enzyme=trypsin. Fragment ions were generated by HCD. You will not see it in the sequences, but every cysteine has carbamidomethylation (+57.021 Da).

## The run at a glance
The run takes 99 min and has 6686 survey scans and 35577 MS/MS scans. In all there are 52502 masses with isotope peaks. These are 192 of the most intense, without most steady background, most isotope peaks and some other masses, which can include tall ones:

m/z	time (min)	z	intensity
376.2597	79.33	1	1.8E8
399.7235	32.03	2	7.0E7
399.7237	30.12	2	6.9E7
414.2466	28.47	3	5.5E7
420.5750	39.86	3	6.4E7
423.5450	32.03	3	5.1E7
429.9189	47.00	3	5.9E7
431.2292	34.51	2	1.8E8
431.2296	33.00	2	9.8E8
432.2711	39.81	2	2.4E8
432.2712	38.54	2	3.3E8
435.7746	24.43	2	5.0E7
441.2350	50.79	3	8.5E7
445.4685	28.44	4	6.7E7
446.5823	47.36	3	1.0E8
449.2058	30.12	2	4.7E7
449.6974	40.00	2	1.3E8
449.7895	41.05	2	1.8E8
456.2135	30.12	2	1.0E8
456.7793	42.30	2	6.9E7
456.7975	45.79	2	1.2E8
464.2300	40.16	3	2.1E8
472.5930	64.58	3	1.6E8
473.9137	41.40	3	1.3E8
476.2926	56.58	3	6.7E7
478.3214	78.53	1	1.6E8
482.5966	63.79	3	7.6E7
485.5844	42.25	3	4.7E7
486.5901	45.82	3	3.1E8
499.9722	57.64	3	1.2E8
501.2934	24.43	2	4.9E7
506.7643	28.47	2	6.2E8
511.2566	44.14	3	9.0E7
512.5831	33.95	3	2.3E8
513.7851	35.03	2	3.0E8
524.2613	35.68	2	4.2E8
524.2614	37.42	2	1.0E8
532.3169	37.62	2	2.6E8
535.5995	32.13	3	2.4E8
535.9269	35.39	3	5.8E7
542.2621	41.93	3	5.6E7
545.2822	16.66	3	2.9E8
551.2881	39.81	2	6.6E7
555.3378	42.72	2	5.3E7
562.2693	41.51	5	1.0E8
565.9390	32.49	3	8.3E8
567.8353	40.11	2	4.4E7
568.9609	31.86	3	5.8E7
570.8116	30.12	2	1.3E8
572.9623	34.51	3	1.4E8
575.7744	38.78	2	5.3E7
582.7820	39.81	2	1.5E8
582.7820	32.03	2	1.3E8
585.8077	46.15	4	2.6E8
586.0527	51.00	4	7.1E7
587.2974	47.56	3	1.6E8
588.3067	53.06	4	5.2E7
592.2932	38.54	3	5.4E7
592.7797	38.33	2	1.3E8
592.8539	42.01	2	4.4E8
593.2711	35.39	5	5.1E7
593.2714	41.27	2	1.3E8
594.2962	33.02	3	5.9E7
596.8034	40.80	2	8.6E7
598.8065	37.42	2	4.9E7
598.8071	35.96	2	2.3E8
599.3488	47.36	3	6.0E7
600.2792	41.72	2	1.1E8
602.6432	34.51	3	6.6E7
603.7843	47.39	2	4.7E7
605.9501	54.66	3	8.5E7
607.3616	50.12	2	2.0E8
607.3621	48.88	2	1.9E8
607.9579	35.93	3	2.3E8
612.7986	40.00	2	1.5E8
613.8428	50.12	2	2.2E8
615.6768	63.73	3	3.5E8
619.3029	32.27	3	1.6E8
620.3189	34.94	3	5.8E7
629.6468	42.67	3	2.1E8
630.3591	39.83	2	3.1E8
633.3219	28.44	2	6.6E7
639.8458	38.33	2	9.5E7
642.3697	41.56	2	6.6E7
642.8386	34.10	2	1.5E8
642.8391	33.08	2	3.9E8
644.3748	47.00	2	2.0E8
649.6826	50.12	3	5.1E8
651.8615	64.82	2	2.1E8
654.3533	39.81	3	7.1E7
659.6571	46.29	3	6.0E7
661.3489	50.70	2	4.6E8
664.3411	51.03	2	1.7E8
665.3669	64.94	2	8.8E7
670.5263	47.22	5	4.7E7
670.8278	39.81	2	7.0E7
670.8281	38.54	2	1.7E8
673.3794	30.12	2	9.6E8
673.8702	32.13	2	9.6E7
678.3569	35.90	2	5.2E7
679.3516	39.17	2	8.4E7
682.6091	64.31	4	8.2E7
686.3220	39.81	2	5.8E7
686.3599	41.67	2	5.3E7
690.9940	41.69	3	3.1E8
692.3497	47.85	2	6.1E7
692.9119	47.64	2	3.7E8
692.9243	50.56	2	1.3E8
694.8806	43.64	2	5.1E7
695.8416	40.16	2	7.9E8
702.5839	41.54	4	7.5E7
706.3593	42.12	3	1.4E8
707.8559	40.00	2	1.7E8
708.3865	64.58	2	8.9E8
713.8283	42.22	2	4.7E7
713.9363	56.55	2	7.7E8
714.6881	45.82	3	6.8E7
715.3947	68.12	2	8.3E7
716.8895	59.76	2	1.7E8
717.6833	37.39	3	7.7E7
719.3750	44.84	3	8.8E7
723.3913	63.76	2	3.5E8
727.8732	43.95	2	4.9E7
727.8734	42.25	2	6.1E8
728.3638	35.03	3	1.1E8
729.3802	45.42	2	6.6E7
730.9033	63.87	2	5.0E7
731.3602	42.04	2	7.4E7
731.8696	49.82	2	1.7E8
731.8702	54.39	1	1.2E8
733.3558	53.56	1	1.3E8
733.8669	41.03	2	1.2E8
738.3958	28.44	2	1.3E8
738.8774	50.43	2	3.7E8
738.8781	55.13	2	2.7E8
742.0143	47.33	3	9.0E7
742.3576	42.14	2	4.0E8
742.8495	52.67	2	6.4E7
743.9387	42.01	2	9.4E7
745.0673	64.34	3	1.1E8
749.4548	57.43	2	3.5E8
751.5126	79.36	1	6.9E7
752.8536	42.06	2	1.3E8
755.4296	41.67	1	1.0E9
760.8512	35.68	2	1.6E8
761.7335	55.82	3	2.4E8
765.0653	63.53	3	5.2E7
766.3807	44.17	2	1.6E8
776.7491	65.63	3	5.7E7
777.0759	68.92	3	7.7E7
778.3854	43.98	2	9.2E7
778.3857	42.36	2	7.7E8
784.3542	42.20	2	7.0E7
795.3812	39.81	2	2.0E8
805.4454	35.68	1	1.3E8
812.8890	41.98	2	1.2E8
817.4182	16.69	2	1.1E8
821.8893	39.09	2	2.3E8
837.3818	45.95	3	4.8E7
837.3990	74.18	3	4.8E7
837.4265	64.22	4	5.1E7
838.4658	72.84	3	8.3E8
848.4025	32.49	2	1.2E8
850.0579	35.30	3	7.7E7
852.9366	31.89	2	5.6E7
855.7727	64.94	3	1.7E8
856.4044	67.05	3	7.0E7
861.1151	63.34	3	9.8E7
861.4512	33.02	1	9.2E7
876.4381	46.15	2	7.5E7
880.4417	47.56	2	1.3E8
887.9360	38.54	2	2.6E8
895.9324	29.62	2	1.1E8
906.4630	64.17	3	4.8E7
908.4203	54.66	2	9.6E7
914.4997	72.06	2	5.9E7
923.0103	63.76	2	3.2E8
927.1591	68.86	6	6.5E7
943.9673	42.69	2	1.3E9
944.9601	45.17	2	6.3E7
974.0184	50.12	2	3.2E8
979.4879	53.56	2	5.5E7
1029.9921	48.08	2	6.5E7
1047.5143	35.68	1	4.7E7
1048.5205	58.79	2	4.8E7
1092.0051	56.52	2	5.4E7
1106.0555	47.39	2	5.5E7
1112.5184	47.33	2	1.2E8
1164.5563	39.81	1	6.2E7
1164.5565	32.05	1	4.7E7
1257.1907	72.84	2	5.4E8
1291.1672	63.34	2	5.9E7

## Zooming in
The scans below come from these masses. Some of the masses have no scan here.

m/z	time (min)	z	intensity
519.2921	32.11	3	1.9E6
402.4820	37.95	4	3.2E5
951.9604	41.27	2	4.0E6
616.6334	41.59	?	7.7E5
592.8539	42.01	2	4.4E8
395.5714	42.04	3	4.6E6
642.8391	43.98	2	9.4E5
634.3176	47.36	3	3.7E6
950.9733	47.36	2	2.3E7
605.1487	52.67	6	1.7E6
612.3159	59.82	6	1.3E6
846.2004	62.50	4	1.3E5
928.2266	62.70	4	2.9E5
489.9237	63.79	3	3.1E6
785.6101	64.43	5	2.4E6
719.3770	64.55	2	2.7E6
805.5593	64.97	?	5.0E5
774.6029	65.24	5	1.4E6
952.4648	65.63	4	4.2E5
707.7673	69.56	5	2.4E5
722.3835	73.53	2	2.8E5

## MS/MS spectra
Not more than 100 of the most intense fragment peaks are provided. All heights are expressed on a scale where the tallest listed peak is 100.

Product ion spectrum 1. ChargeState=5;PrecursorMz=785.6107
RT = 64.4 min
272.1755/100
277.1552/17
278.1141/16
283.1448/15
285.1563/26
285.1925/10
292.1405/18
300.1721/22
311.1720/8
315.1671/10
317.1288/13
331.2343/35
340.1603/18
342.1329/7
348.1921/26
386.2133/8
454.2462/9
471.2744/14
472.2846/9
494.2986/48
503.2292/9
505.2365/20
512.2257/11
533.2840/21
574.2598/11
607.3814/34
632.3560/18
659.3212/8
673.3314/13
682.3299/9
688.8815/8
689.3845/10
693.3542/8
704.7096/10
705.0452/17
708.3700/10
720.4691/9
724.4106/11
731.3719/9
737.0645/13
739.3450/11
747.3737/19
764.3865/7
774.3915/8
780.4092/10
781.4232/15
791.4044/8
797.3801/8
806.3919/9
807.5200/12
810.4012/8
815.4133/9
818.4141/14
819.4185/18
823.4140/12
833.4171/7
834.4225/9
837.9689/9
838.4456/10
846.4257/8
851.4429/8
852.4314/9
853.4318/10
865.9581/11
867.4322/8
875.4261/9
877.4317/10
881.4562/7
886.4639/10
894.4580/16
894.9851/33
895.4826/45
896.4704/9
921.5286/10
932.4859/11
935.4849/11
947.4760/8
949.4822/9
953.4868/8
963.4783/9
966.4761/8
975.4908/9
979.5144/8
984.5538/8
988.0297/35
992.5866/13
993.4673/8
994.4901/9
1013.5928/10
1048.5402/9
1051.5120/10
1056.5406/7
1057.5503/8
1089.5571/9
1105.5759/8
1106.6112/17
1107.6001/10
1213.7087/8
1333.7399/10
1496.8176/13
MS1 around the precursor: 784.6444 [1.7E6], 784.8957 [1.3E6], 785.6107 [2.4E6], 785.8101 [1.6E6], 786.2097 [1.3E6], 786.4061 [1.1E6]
Assignment: WLK(glut)LSAEHGSLHKNTMFVPHYNLNANSIIYALK
Chance of being right: 25%
Also possible: WLKLSAEHGSLHK(glut)NTMFVPHYNLNANSIIYALK, probability 10%
Interpreted peaks (best match): 272.1755 [a2], 300.1721 [b2], 315.1671 [int NSI], 331.2343 [y3], 348.1921 [int IYA], 494.2986 [y4], 512.2257 [int PHYN], 607.3814 [y5], 720.4691 [y6], 724.4106 [b5-18], 737.0645 [y19^3+], 764.3865 [b19^3+], 865.9581 [y15^2+], 921.5286 [y8], 992.5866 [y9], 1106.6112 [y10], 1333.7399 [y12], 1496.8176 [y13]

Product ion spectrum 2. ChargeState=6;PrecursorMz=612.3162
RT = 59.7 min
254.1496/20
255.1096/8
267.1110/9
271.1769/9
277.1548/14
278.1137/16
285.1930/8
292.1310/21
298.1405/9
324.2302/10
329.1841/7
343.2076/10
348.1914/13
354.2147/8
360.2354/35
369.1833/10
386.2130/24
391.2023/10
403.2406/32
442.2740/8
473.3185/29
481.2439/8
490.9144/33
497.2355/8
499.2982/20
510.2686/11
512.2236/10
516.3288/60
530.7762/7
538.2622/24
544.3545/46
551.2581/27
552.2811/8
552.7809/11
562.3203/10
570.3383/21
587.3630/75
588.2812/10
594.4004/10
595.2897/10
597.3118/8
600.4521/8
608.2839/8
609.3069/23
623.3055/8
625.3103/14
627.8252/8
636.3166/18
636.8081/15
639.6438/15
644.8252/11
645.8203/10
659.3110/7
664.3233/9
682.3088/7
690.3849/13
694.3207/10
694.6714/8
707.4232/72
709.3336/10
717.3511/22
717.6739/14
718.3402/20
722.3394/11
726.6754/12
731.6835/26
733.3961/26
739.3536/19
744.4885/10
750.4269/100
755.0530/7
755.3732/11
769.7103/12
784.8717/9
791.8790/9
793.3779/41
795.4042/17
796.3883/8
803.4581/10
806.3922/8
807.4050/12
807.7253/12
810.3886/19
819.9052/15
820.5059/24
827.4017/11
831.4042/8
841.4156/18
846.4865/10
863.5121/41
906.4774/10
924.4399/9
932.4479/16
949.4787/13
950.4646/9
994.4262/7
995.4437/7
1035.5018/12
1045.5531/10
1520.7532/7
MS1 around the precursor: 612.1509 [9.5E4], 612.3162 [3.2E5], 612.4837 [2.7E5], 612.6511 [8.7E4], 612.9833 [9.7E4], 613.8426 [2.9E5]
Assignment: no reliable match

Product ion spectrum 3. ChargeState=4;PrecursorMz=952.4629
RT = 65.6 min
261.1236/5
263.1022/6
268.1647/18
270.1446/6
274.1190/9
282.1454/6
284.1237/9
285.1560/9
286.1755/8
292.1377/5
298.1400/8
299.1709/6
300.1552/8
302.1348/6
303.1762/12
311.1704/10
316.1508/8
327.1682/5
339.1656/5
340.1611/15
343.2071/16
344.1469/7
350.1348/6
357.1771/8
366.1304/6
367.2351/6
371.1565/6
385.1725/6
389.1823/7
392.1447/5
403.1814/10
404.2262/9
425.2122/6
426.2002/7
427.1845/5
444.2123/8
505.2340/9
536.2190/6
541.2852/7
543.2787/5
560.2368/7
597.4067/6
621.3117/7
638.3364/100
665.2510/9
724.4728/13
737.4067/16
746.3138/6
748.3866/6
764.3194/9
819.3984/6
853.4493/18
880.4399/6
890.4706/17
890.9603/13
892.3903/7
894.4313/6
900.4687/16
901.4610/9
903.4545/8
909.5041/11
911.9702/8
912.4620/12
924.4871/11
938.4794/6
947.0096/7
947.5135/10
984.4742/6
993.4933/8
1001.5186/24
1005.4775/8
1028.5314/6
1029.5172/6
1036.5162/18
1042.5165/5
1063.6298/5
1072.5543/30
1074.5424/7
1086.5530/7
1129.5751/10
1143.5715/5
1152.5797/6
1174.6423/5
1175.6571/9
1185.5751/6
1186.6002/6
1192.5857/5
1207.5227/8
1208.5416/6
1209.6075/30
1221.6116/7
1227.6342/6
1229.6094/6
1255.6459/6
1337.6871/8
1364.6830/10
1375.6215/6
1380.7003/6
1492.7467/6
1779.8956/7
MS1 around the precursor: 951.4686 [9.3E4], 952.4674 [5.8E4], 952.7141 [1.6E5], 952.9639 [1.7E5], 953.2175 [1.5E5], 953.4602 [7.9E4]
Assignment: unidentified

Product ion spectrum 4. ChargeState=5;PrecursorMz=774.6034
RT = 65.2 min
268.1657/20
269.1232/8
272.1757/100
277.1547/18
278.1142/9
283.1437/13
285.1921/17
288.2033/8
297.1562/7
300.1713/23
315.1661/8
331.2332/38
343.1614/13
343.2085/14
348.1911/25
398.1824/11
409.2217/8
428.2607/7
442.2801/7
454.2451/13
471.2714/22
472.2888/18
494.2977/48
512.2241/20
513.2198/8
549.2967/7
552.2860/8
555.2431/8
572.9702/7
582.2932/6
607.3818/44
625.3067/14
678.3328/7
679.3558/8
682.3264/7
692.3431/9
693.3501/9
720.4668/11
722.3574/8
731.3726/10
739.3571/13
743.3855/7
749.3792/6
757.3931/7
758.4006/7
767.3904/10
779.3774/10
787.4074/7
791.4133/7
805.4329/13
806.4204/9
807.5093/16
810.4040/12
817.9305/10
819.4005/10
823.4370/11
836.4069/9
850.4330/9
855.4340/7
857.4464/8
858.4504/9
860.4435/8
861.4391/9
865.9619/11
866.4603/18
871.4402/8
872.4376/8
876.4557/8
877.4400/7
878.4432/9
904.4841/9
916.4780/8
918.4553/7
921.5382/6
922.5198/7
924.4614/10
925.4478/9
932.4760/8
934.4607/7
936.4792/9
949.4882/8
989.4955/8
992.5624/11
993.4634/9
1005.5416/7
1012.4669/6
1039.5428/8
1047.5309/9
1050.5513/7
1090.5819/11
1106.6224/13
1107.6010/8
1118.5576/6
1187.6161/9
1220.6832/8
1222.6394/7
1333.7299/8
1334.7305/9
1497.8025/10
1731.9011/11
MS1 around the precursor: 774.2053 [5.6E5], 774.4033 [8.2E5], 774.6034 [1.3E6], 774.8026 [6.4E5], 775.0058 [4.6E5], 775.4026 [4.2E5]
Assignment: WLK(carb)LSAEHGSLHKNTM(ox)FVPHYNLNANSIIYALK
Chance of being right: 40%
Interpreted peaks: 272.1757 [a2], 297.1562 [int NSI-18], 300.1713 [b2], 315.1661 [int NSI], 331.2332 [y3], 348.1911 [int IYA], 398.1824 [int PHY], 454.2451 [b3-17], 471.2714 [b3], 494.2977 [y4], 512.2241 [int PHYN], 607.3818 [y5], 625.3067 [int PHYNL], 693.3501 [b12-17^2+], 720.4668 [y6], 739.3571 [int PHYNLN], 757.3931 [b13-17^2+], 807.5093 [y7], 857.4464 [y15-17^2+], 865.9619 [y15^2+], 866.4603 [y15^2+ 13C], 921.5382 [y8], 992.5624 [y9], 1047.5309 [b9-18], 1106.6224 [y10], 1118.5576 [b19^2+], 1333.7299 [y12], 1334.7305 [y12 13C]

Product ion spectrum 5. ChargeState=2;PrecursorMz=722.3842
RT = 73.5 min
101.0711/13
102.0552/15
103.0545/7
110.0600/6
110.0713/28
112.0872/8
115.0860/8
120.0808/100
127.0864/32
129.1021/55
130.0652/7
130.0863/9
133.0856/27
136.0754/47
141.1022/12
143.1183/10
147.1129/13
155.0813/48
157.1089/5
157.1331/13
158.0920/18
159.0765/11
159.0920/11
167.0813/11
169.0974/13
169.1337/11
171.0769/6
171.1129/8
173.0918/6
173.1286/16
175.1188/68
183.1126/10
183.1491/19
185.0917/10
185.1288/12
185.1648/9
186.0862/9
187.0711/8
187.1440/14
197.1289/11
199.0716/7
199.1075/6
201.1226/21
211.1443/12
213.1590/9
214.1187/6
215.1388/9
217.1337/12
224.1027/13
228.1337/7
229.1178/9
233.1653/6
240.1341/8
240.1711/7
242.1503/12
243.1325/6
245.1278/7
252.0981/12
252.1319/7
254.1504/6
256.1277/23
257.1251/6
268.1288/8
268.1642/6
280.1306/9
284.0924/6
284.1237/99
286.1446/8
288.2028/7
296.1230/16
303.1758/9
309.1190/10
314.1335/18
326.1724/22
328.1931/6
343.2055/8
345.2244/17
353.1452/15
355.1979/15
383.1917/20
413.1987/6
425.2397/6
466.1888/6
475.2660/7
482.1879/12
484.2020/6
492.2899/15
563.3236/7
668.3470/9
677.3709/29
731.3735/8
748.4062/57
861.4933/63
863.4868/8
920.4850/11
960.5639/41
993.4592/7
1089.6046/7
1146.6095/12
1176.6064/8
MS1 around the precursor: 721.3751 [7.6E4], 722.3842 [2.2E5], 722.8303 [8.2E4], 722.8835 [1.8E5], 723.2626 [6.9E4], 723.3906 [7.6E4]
Assignment: (fo)-ATPGEVLANAFGLR
Chance of being right: 30%
Interpreted peaks: 102.0552 [imm. E], 112.0872 [imm. R-17], 120.0808 [imm. F], 157.1089 [y1-18], 158.0920 [y1-17], 173.0918 [a2], 175.1188 [y1], 256.1277 [int TPG], 257.1251 [int ANA], 280.1306 [b3-18], 284.1237 [int PGE], 288.2028 [y2], 328.1931 [y3-17], 345.2244 [y3], 383.1917 [int PGEV], 466.1888 [b5-18], 475.2660 [y4-17], 484.2020 [b5], 492.2899 [y4], 563.3236 [y5], 677.3709 [y6], 731.3735 [y7-17], 748.4062 [y7], 861.4933 [y8], 960.5639 [y9], 1089.6046 [y10]

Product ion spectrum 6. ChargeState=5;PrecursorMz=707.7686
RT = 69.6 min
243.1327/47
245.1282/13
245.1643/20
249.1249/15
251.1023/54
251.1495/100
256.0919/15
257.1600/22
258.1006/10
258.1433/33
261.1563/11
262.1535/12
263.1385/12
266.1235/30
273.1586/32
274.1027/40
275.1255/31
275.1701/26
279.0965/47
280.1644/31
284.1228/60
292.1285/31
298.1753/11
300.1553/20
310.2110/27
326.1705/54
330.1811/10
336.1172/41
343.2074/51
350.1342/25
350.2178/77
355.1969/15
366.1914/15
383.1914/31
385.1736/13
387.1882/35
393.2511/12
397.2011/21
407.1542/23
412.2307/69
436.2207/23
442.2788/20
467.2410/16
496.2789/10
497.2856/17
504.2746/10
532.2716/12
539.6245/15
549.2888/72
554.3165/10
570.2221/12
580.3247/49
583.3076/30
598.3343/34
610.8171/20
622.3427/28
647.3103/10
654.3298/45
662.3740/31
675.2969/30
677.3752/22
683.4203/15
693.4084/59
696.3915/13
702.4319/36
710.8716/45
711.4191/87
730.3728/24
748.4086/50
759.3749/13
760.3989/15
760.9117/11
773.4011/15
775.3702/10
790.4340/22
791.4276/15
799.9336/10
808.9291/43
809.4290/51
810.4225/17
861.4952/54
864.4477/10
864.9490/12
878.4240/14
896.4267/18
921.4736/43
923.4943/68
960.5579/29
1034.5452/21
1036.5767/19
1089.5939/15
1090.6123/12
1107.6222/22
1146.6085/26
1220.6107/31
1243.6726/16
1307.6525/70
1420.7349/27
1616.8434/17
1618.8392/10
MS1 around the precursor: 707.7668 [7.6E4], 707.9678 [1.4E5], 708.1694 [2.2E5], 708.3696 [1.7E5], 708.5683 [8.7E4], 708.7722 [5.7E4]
Assignment: LHVFTLPDLAYDYGALEPVISGEIMQIHHQK
Chance of being right: 99%
Interpreted peaks: 243.1327 [int LE], 249.1249 [int FT], 251.1023 [int YD-28], 251.1495 [b2], 256.0919 [int SGE-18], 257.1600 [y2-18], 258.1433 [y2-17], 266.1235 [int HQ], 274.1027 [int SGE], 275.1255 [int HH], 275.1701 [y2], 279.0965 [int YD], 292.1285 [int YGA], 300.1553 [int DLA], 310.2110 [int PVI], 326.1705 [int LPD], 336.1172 [int DYG], 350.1342 [int AYD], 350.2178 [b3], 387.1882 [int ISGE], 407.1542 [int DYGA], 412.2307 [y3], 497.2856 [b4], 539.6245 [y14^3+], 549.2888 [y4], 554.3165 [b10^2+], 580.3247 [b5-18], 583.3076 [int PVISGE], 598.3343 [b5], 610.8171 [y10^2+], 654.3298 [y11^2+], 662.3740 [y5], 675.2969 [int PDLAYD], 683.4203 [a6], 693.4084 [b6-18], 710.8716 [y12^2+], 711.4191 [b6], 760.3989 [y13^2+], 773.4011 [y6-17], 790.4340 [y6], 799.9336 [y14-18^2+], 808.9291 [y14^2+], 809.4290 [y14^2+ 13C], 864.4477 [y15-18^2+], 864.9490 [y15-17^2+], 921.4736 [y7], 923.4943 [b8], 1034.5452 [y8], 1036.5767 [b9], 1089.5939 [b10-18], 1107.6222 [b10], 1220.6107 [y10], 1307.6525 [y11], 1420.7349 [y12], 1616.8434 [y14]

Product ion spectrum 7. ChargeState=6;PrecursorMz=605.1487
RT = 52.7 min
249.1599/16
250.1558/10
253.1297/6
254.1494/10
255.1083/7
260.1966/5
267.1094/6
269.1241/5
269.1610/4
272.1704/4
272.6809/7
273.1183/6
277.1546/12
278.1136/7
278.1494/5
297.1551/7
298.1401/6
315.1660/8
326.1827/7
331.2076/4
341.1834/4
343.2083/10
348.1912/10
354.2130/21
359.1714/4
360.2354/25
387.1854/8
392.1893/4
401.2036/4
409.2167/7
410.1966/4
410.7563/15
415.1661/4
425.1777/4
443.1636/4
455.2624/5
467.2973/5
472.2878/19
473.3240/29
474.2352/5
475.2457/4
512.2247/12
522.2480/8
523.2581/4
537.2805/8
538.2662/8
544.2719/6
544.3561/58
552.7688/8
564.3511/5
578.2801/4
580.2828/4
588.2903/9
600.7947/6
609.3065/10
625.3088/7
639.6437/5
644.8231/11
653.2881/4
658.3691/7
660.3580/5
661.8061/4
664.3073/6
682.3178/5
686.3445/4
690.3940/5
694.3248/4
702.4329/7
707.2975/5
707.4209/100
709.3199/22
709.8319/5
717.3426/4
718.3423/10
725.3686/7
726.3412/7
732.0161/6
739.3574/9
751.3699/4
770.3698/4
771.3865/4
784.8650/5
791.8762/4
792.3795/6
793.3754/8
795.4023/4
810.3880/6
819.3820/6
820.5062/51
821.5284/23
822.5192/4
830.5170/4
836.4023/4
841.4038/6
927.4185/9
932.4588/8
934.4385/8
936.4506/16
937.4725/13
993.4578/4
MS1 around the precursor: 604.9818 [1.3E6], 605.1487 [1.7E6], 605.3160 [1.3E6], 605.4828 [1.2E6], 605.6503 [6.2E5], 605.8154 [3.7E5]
Assignment: LSAEHGSLHK(me)NTM(ox)FVPHYNLNANSIIYALKGR
Chance of being right: 35%
Interpreted peaks: 249.1599 [int IY-28], 254.1494 [b3-18], 255.1083 [int ANS-18], 267.1094 [int EH], 272.6809 [y5^2+], 273.1183 [int ANS], 277.1546 [int IY], 278.1136 [int YN], 297.1551 [int NSI-18], 298.1401 [b6^2+], 315.1660 [int NSI], 343.2083 [y3-17], 348.1912 [int IYA], 354.2130 [y6^2+], 360.2354 [y3], 401.2036 [b4], 410.7563 [y7^2+], 425.1777 [int SAEH], 467.2973 [y8^2+], 473.3240 [y4], 512.2247 [int PHYN], 538.2662 [b5], 544.3561 [y5], 625.3088 [int PHYNL], 639.6437 [b17^3+], 664.3073 [b7-18], 682.3178 [b7], 690.3940 [y6-17], 707.4209 [y6], 732.0161 [b19^3+], 739.3574 [int PHYNLN], 792.3795 [b14^2+], 795.4023 [b8], 820.5062 [y7], 932.4588 [b9]

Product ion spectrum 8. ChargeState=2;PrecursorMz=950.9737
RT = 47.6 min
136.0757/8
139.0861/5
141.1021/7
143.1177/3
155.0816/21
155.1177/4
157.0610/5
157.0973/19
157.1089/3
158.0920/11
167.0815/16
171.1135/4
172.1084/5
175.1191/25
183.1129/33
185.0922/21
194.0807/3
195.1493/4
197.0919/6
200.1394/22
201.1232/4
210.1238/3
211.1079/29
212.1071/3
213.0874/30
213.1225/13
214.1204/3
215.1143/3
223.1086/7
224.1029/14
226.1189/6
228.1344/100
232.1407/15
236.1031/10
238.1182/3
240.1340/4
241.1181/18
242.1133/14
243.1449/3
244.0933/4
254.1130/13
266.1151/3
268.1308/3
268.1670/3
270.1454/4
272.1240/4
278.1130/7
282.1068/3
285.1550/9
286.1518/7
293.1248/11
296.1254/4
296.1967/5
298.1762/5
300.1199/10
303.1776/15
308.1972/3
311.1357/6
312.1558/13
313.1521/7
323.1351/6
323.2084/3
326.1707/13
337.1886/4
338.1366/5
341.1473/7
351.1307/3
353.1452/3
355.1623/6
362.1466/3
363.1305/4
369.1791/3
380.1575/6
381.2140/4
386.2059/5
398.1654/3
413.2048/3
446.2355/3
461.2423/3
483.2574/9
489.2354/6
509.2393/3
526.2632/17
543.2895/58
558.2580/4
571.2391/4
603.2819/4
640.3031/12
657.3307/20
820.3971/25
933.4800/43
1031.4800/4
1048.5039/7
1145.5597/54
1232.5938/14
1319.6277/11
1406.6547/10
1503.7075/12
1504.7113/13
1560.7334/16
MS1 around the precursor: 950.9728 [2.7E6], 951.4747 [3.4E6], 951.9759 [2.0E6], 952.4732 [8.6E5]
Assignment: LNIGPSSSPDIYNPE(me)AGR
Chance of being right: 90%
Interpreted peaks: 136.0757 [imm. Y], 143.1177 [int IG-28], 155.0816 [int GP], 157.0973 [int PS-28], 157.1089 [y1-18], 158.0920 [y1-17], 167.0815 [int PS-18], 171.1135 [int IG], 175.1191 [y1], 185.0922 [int PS], 200.1394 [a2], 210.1238 [b2-18], 211.1079 [b2-17], 213.0874 [int PD], 213.1225 [int PE(me)-28], 215.1143 [y2-17], 223.1086 [int PE(me)-18], 224.1029 [int GPS-18], 228.1344 [b2], 232.1407 [y2], 241.1181 [int PE(me)], 242.1133 [int GPS], 254.1130 [int PSS-18], 268.1670 [int IGP], 272.1240 [int PSS], 278.1130 [int YN], 282.1068 [int SPD-18], 285.1550 [int NIG], 286.1518 [y3-17], 300.1199 [int SPD], 303.1776 [y3], 312.1558 [int PE(me)A], 323.2084 [b3-18], 326.1707 [int PDI], 355.1623 [int NPE(me)], 369.1791 [int PE(me)AG], 381.2140 [b4-17], 413.2048 [int SPDI], 446.2355 [y4], 489.2354 [int PDIY], 526.2632 [y5-17], 543.2895 [y5], 571.2391 [int PSSSPD], 603.2819 [int PDIYN], 640.3031 [y6-17], 657.3307 [y6], 820.3971 [y7], 933.4800 [y8], 1031.4800 [y9-17], 1048.5039 [y9], 1145.5597 [y10], 1232.5938 [y11], 1319.6277 [y12], 1406.6547 [y13], 1503.7075 [y14], 1504.7113 [y14 13C], 1560.7334 [y15]

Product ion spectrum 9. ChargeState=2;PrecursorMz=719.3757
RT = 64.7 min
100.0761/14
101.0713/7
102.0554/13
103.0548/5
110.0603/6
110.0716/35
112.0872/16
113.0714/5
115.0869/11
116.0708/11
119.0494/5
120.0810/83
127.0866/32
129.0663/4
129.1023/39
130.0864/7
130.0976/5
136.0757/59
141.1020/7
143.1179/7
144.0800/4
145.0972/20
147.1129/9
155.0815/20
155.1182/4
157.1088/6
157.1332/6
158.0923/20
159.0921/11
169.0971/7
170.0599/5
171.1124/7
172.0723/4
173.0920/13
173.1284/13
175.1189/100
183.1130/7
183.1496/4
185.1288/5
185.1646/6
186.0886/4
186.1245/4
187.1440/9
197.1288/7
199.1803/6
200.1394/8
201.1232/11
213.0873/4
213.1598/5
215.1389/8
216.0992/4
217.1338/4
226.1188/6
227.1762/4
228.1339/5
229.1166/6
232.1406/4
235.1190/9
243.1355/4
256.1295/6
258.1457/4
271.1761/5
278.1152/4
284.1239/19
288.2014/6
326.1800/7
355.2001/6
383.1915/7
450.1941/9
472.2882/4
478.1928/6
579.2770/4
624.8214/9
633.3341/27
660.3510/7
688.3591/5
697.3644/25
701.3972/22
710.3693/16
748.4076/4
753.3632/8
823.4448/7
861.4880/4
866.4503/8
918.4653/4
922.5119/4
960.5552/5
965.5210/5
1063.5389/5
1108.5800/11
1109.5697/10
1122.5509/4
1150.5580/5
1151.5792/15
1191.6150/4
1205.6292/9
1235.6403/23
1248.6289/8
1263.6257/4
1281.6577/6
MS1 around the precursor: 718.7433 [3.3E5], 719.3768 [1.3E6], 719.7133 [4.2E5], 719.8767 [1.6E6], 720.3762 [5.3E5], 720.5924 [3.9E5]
Assignment: ATPGEVLANAFGLR with a sodium ion in place of a proton (+21.982 Da) (unlocalised)
Chance of being right: 40%
Interpreted peaks: 112.0872 [imm. R-17], 120.0810 [imm. F], 145.0972 [a2], 155.0815 [b2-18], 157.1088 [y1-18], 158.0923 [y1-17], 173.0920 [b2], 175.1189 [y1], 256.1295 [int TPG], 271.1761 [y2-17], 288.2014 [y2], 450.1941 [a5], 478.1928 [b5], 624.8214 [y12-17^2+], 633.3341 [y12^2+], 660.3510 [y6-17], 710.3693 [prec-18^2+], 748.4076 [y7], 861.4880 [y8], 960.5552 [y9], 1122.5509 [a12], 1150.5580 [b12], 1151.5792 [y11-17], 1235.6403 [a13], 1248.6289 [y12-17], 1263.6257 [b13]

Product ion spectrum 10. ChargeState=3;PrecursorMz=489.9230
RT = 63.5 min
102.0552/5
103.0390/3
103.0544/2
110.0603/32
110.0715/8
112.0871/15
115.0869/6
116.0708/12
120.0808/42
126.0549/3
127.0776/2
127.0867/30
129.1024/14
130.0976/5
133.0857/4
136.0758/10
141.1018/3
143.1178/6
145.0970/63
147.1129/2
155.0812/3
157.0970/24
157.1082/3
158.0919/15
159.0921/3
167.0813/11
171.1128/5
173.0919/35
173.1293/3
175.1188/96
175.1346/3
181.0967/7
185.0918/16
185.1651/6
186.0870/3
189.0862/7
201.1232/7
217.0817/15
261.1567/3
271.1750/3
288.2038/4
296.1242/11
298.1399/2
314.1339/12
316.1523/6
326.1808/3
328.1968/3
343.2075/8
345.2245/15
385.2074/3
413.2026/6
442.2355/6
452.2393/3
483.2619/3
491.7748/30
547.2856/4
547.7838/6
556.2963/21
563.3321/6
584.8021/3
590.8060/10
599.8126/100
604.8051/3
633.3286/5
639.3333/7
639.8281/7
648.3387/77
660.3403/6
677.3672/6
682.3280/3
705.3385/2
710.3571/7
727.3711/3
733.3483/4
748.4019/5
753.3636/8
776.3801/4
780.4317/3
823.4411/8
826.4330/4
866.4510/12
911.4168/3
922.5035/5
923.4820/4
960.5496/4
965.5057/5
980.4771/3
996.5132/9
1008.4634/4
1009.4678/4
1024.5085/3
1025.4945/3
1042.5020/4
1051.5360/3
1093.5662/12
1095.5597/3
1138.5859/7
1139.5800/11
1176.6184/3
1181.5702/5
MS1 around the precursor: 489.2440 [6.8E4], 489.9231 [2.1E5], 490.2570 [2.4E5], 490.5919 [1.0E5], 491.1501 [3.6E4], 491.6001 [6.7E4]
Assignment: no reliable match

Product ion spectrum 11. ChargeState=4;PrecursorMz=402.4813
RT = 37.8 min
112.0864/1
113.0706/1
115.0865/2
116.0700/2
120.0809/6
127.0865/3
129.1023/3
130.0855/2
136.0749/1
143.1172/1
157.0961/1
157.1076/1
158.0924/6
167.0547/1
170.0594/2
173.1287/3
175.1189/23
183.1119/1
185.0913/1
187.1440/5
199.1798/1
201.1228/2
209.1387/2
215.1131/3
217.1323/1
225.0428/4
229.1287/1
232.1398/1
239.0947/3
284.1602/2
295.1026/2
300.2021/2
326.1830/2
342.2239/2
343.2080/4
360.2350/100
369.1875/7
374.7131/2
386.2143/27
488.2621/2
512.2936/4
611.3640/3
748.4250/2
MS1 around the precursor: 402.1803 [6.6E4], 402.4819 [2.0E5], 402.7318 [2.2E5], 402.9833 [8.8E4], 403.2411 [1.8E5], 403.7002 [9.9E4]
Assignment: VTTLLSPFHVVTHR
Chance of being right: 90%
Interpreted peaks: 112.0864 [imm. R-17], 120.0809 [imm. F], 157.1076 [y1-18], 158.0924 [y1-17], 173.1287 [a2], 175.1189 [y1], 183.1119 [b2-18], 201.1228 [b2], 284.1602 [b3-18], 374.7131 [y6^2+], 488.2621 [y8-17^2+], 512.2936 [y4], 611.3640 [y5], 748.4250 [y6]

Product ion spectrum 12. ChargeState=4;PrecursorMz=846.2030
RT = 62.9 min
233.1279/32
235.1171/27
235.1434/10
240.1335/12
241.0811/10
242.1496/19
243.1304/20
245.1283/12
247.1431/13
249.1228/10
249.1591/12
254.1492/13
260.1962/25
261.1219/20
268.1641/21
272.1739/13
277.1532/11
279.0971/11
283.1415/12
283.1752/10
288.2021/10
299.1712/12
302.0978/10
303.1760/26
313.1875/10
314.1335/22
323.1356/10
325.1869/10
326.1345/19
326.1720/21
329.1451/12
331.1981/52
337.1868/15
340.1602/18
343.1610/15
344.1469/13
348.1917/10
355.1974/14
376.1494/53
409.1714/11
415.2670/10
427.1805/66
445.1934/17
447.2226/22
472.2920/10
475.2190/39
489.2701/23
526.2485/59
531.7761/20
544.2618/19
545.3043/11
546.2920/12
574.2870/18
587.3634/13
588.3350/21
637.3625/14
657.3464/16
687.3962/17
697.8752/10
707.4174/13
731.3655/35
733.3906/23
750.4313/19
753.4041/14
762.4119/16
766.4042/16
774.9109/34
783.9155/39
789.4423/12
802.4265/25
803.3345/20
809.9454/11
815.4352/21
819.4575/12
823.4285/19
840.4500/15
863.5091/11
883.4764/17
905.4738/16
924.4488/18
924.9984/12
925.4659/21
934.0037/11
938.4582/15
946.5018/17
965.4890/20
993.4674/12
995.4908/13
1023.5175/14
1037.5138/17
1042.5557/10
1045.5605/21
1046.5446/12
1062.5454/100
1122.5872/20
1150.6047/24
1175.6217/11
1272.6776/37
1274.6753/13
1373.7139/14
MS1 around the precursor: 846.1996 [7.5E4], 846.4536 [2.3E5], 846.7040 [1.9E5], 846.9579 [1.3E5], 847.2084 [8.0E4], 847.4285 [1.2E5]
Assignment: KPEGPKPGFK(carb)VEGATLETVTPIPYDVVNDLK
Chance of being right: 75%
Interpreted peaks: 260.1962 [y2], 283.1752 [int GPK], 313.1875 [int VVN], 329.1451 [int VND], 337.1868 [b3-18], 343.1610 [int NDL], 355.1974 [b3], 376.1494 [int PYD], 475.2190 [int PYDV], 489.2701 [y4], 531.7761 [y9^2+], 574.2870 [int PYDVV], 588.3350 [y5], 637.3625 [b6], 687.3962 [y6], 697.8752 [b13^2+], 733.3906 [b14^2+], 774.9109 [b15-18^2+], 783.9155 [b15^2+], 802.4265 [y7], 815.4352 [y22^3+], 840.4500 [b16^2+], 883.4764 [y24^3+], 946.5018 [b18-18^2+], 965.4890 [y8], 1046.5446 [b20-18^2+], 1062.5454 [y9], 1175.6217 [y10], 1272.6776 [y11], 1373.7139 [y12]

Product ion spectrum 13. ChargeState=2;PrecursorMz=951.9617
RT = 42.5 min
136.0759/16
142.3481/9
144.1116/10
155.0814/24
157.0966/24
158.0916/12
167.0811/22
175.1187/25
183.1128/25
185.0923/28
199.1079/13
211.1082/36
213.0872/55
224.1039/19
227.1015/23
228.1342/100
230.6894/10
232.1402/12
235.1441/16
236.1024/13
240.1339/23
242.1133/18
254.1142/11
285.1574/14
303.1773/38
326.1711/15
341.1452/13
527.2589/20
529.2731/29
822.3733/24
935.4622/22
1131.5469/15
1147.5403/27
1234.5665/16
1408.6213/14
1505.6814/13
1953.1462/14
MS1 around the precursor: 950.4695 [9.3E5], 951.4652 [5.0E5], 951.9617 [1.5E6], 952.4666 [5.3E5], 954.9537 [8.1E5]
Assignment: LNIGPSSSPDIYNP(ox)EAGR
Chance of being right: 25%
Interpreted peaks: 136.0759 [imm. Y], 155.0814 [int GP], 157.0966 [int PS-28], 158.0916 [y1-17], 167.0811 [int PS-18], 175.1187 [y1], 185.0923 [int PS], 211.1082 [b2-17], 213.0872 [int PD], 224.1039 [int GPS-18], 228.1342 [b2], 232.1402 [y2], 242.1133 [int GPS], 285.1574 [int NIG], 303.1773 [y3], 326.1711 [int PDI], 527.2589 [y5-18], 822.3733 [y7], 935.4622 [y8], 1147.5403 [y10], 1234.5665 [y11], 1408.6213 [y13], 1505.6814 [y14]

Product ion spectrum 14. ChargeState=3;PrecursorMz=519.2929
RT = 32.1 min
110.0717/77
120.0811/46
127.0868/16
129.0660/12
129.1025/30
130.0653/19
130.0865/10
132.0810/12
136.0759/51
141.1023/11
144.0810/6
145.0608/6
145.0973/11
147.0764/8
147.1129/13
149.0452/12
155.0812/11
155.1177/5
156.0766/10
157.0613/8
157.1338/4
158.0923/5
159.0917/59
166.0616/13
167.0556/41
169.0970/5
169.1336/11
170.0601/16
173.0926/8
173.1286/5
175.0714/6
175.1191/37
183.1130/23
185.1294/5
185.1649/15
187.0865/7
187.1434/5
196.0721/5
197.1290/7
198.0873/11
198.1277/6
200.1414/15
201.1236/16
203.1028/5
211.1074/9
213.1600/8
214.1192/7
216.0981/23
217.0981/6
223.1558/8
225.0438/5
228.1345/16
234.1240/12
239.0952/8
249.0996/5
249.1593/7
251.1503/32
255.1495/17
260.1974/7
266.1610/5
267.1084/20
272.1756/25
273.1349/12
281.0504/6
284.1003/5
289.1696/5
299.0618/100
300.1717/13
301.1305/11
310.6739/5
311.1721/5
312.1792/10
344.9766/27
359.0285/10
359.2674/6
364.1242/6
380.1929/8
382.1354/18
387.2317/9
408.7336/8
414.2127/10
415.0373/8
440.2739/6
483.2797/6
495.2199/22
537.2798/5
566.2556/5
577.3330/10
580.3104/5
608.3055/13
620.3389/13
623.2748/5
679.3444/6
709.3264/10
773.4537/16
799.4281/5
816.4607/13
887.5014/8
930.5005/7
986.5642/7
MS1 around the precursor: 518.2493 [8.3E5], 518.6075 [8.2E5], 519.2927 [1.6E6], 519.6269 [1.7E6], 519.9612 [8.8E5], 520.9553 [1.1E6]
Assignment: INWLVNPVHK(carb)HR
Chance of being right: 70%
Interpreted peaks: 110.0717 [imm. H], 158.0923 [y1-17], 159.0917 [imm. W], 175.1191 [y1], 200.1414 [a2], 211.1074 [b2-17], 228.1345 [b2], 310.6739 [y4^2+], 311.1721 [int VNP], 312.1792 [y2], 408.7336 [y6^2+], 414.2127 [b3], 483.2797 [y3], 620.3389 [y4], 799.4281 [y6-17], 816.4607 [y6], 930.5005 [y7]

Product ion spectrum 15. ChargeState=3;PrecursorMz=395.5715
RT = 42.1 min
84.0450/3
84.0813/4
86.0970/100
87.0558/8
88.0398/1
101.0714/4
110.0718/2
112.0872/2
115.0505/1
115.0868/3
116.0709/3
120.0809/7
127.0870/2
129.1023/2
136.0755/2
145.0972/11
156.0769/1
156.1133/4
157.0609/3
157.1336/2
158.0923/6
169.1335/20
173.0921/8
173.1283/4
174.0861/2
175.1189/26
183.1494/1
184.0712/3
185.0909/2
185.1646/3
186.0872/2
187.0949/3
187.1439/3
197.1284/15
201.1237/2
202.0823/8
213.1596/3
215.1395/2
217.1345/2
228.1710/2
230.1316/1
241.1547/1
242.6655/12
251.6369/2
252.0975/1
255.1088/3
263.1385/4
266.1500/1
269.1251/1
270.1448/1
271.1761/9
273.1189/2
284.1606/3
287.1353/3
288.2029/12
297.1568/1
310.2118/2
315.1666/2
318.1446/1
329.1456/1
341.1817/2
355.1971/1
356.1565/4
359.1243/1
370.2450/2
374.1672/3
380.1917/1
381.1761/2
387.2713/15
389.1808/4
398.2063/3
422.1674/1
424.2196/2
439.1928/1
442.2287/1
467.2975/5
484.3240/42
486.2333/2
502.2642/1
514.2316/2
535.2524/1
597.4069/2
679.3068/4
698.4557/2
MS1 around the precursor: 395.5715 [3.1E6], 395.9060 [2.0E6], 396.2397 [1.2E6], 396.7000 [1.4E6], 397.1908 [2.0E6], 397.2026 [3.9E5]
Assignment: TANSLTLPVLR
Chance of being right: 99%
Interpreted peaks: 86.0970 [imm. L/I], 87.0558 [imm. N], 112.0872 [imm. R-17], 145.0972 [a2], 158.0923 [y1-17], 169.1335 [int PV-28], 173.0921 [b2], 173.1283 [int SL-28], 174.0861 [int NS-28], 175.1189 [y1], 184.0712 [int NS-18], 185.1646 [int VL-28], 186.0872 [int AN], 187.1439 [int LT-28], 197.1284 [int PV], 201.1237 [int SL], 202.0823 [int NS], 213.1596 [int VL], 215.1395 [int LT], 242.6655 [y4^2+], 255.1088 [int ANS-18], 269.1251 [b3-18], 271.1761 [y2-17], 273.1189 [int ANS], 287.1353 [b3], 288.2029 [y2], 297.1568 [int NSL-18], 310.2118 [int LPV], 315.1666 [int NSL], 356.1565 [b4-18], 370.2450 [y3-17], 374.1672 [b4], 387.2713 [y3], 467.2975 [y4-17], 484.3240 [y4], 597.4069 [y5], 698.4557 [y6]

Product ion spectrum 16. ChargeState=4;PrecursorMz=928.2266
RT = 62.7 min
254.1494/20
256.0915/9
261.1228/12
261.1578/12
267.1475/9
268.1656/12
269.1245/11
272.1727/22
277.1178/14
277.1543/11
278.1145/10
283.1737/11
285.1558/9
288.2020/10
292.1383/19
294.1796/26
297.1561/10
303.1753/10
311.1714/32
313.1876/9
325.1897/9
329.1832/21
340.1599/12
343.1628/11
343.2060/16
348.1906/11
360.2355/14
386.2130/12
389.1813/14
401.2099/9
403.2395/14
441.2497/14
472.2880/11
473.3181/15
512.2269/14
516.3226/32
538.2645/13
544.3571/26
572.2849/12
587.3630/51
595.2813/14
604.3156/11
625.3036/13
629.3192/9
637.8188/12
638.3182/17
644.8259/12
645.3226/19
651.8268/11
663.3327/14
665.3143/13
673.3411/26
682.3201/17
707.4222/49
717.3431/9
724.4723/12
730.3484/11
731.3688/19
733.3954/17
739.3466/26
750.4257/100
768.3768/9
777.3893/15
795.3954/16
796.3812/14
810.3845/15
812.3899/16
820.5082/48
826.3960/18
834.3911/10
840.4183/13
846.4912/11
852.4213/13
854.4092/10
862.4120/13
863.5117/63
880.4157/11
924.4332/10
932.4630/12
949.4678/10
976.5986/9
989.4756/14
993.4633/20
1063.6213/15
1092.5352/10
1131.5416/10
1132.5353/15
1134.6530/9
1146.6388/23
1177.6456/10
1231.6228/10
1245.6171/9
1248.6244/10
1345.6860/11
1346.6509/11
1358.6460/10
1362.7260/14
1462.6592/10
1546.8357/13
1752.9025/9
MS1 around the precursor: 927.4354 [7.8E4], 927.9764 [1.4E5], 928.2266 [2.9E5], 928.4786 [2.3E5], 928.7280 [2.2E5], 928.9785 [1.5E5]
Assignment: LSAEHGSLHK(glut)NTMFVPHYNLNANSIIYALKGR
Chance of being right: 30%
Interpreted peaks: 254.1494 [b3-18], 343.2060 [y3-17], 360.2355 [y3], 401.2099 [b4], 473.3181 [y4], 538.2645 [b5], 544.3571 [y5], 595.2813 [b6], 644.8259 [b11^2+], 645.3226 [b11^2+ 13C], 682.3201 [b7], 707.4222 [y6], 777.3893 [b8-18], 795.3954 [b8], 820.5082 [y7], 834.3911 [b14^2+], 932.4630 [b9], 1134.6530 [y10]

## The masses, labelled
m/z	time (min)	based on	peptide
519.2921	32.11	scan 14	INWLVNPVHK(carb)HR (uncertain)
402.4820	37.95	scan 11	VTTLLSPFHVVTHR
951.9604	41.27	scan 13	LNIGPSSSPDIYNP(ox)EAGR (only a guess)
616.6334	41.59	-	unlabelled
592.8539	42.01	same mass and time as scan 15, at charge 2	TANSLTLPVLR
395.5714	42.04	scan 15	TANSLTLPVLR
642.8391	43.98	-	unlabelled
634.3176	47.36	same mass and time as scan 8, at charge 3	LNIGPSSSPDIYNPE(me)AGR
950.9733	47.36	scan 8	LNIGPSSSPDIYNPE(me)AGR
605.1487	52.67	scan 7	LSAEHGSLHK(me)NTM(ox)FVPHYNLNANSIIYALKGR (only a guess)
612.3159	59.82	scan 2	unlabelled
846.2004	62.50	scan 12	KPEGPKPGFK(carb)VEGATLETVTPIPYDVVNDLK (uncertain)
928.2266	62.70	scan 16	LSAEHGSLHK(glut)NTMFVPHYNLNANSIIYALKGR (only a guess)
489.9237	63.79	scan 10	unlabelled
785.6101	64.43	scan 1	WLK(glut)LSAEHGSLHKNTMFVPHYNLNANSIIYALK (only a guess)
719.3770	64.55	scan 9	ATPGEVLANAFGLR plus a sodium ion in place of a proton (+21.982 Da), site not determined (only a guess)
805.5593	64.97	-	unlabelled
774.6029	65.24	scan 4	WLK(carb)LSAEHGSLHKNTM(ox)FVPHYNLNANSIIYALK (only a guess)
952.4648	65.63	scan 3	unlabelled
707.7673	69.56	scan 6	LHVFTLPDLAYDYGALEPVISGEIMQIHHQK
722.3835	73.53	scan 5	(fo)-ATPGEVLANAFGLR (only a guess)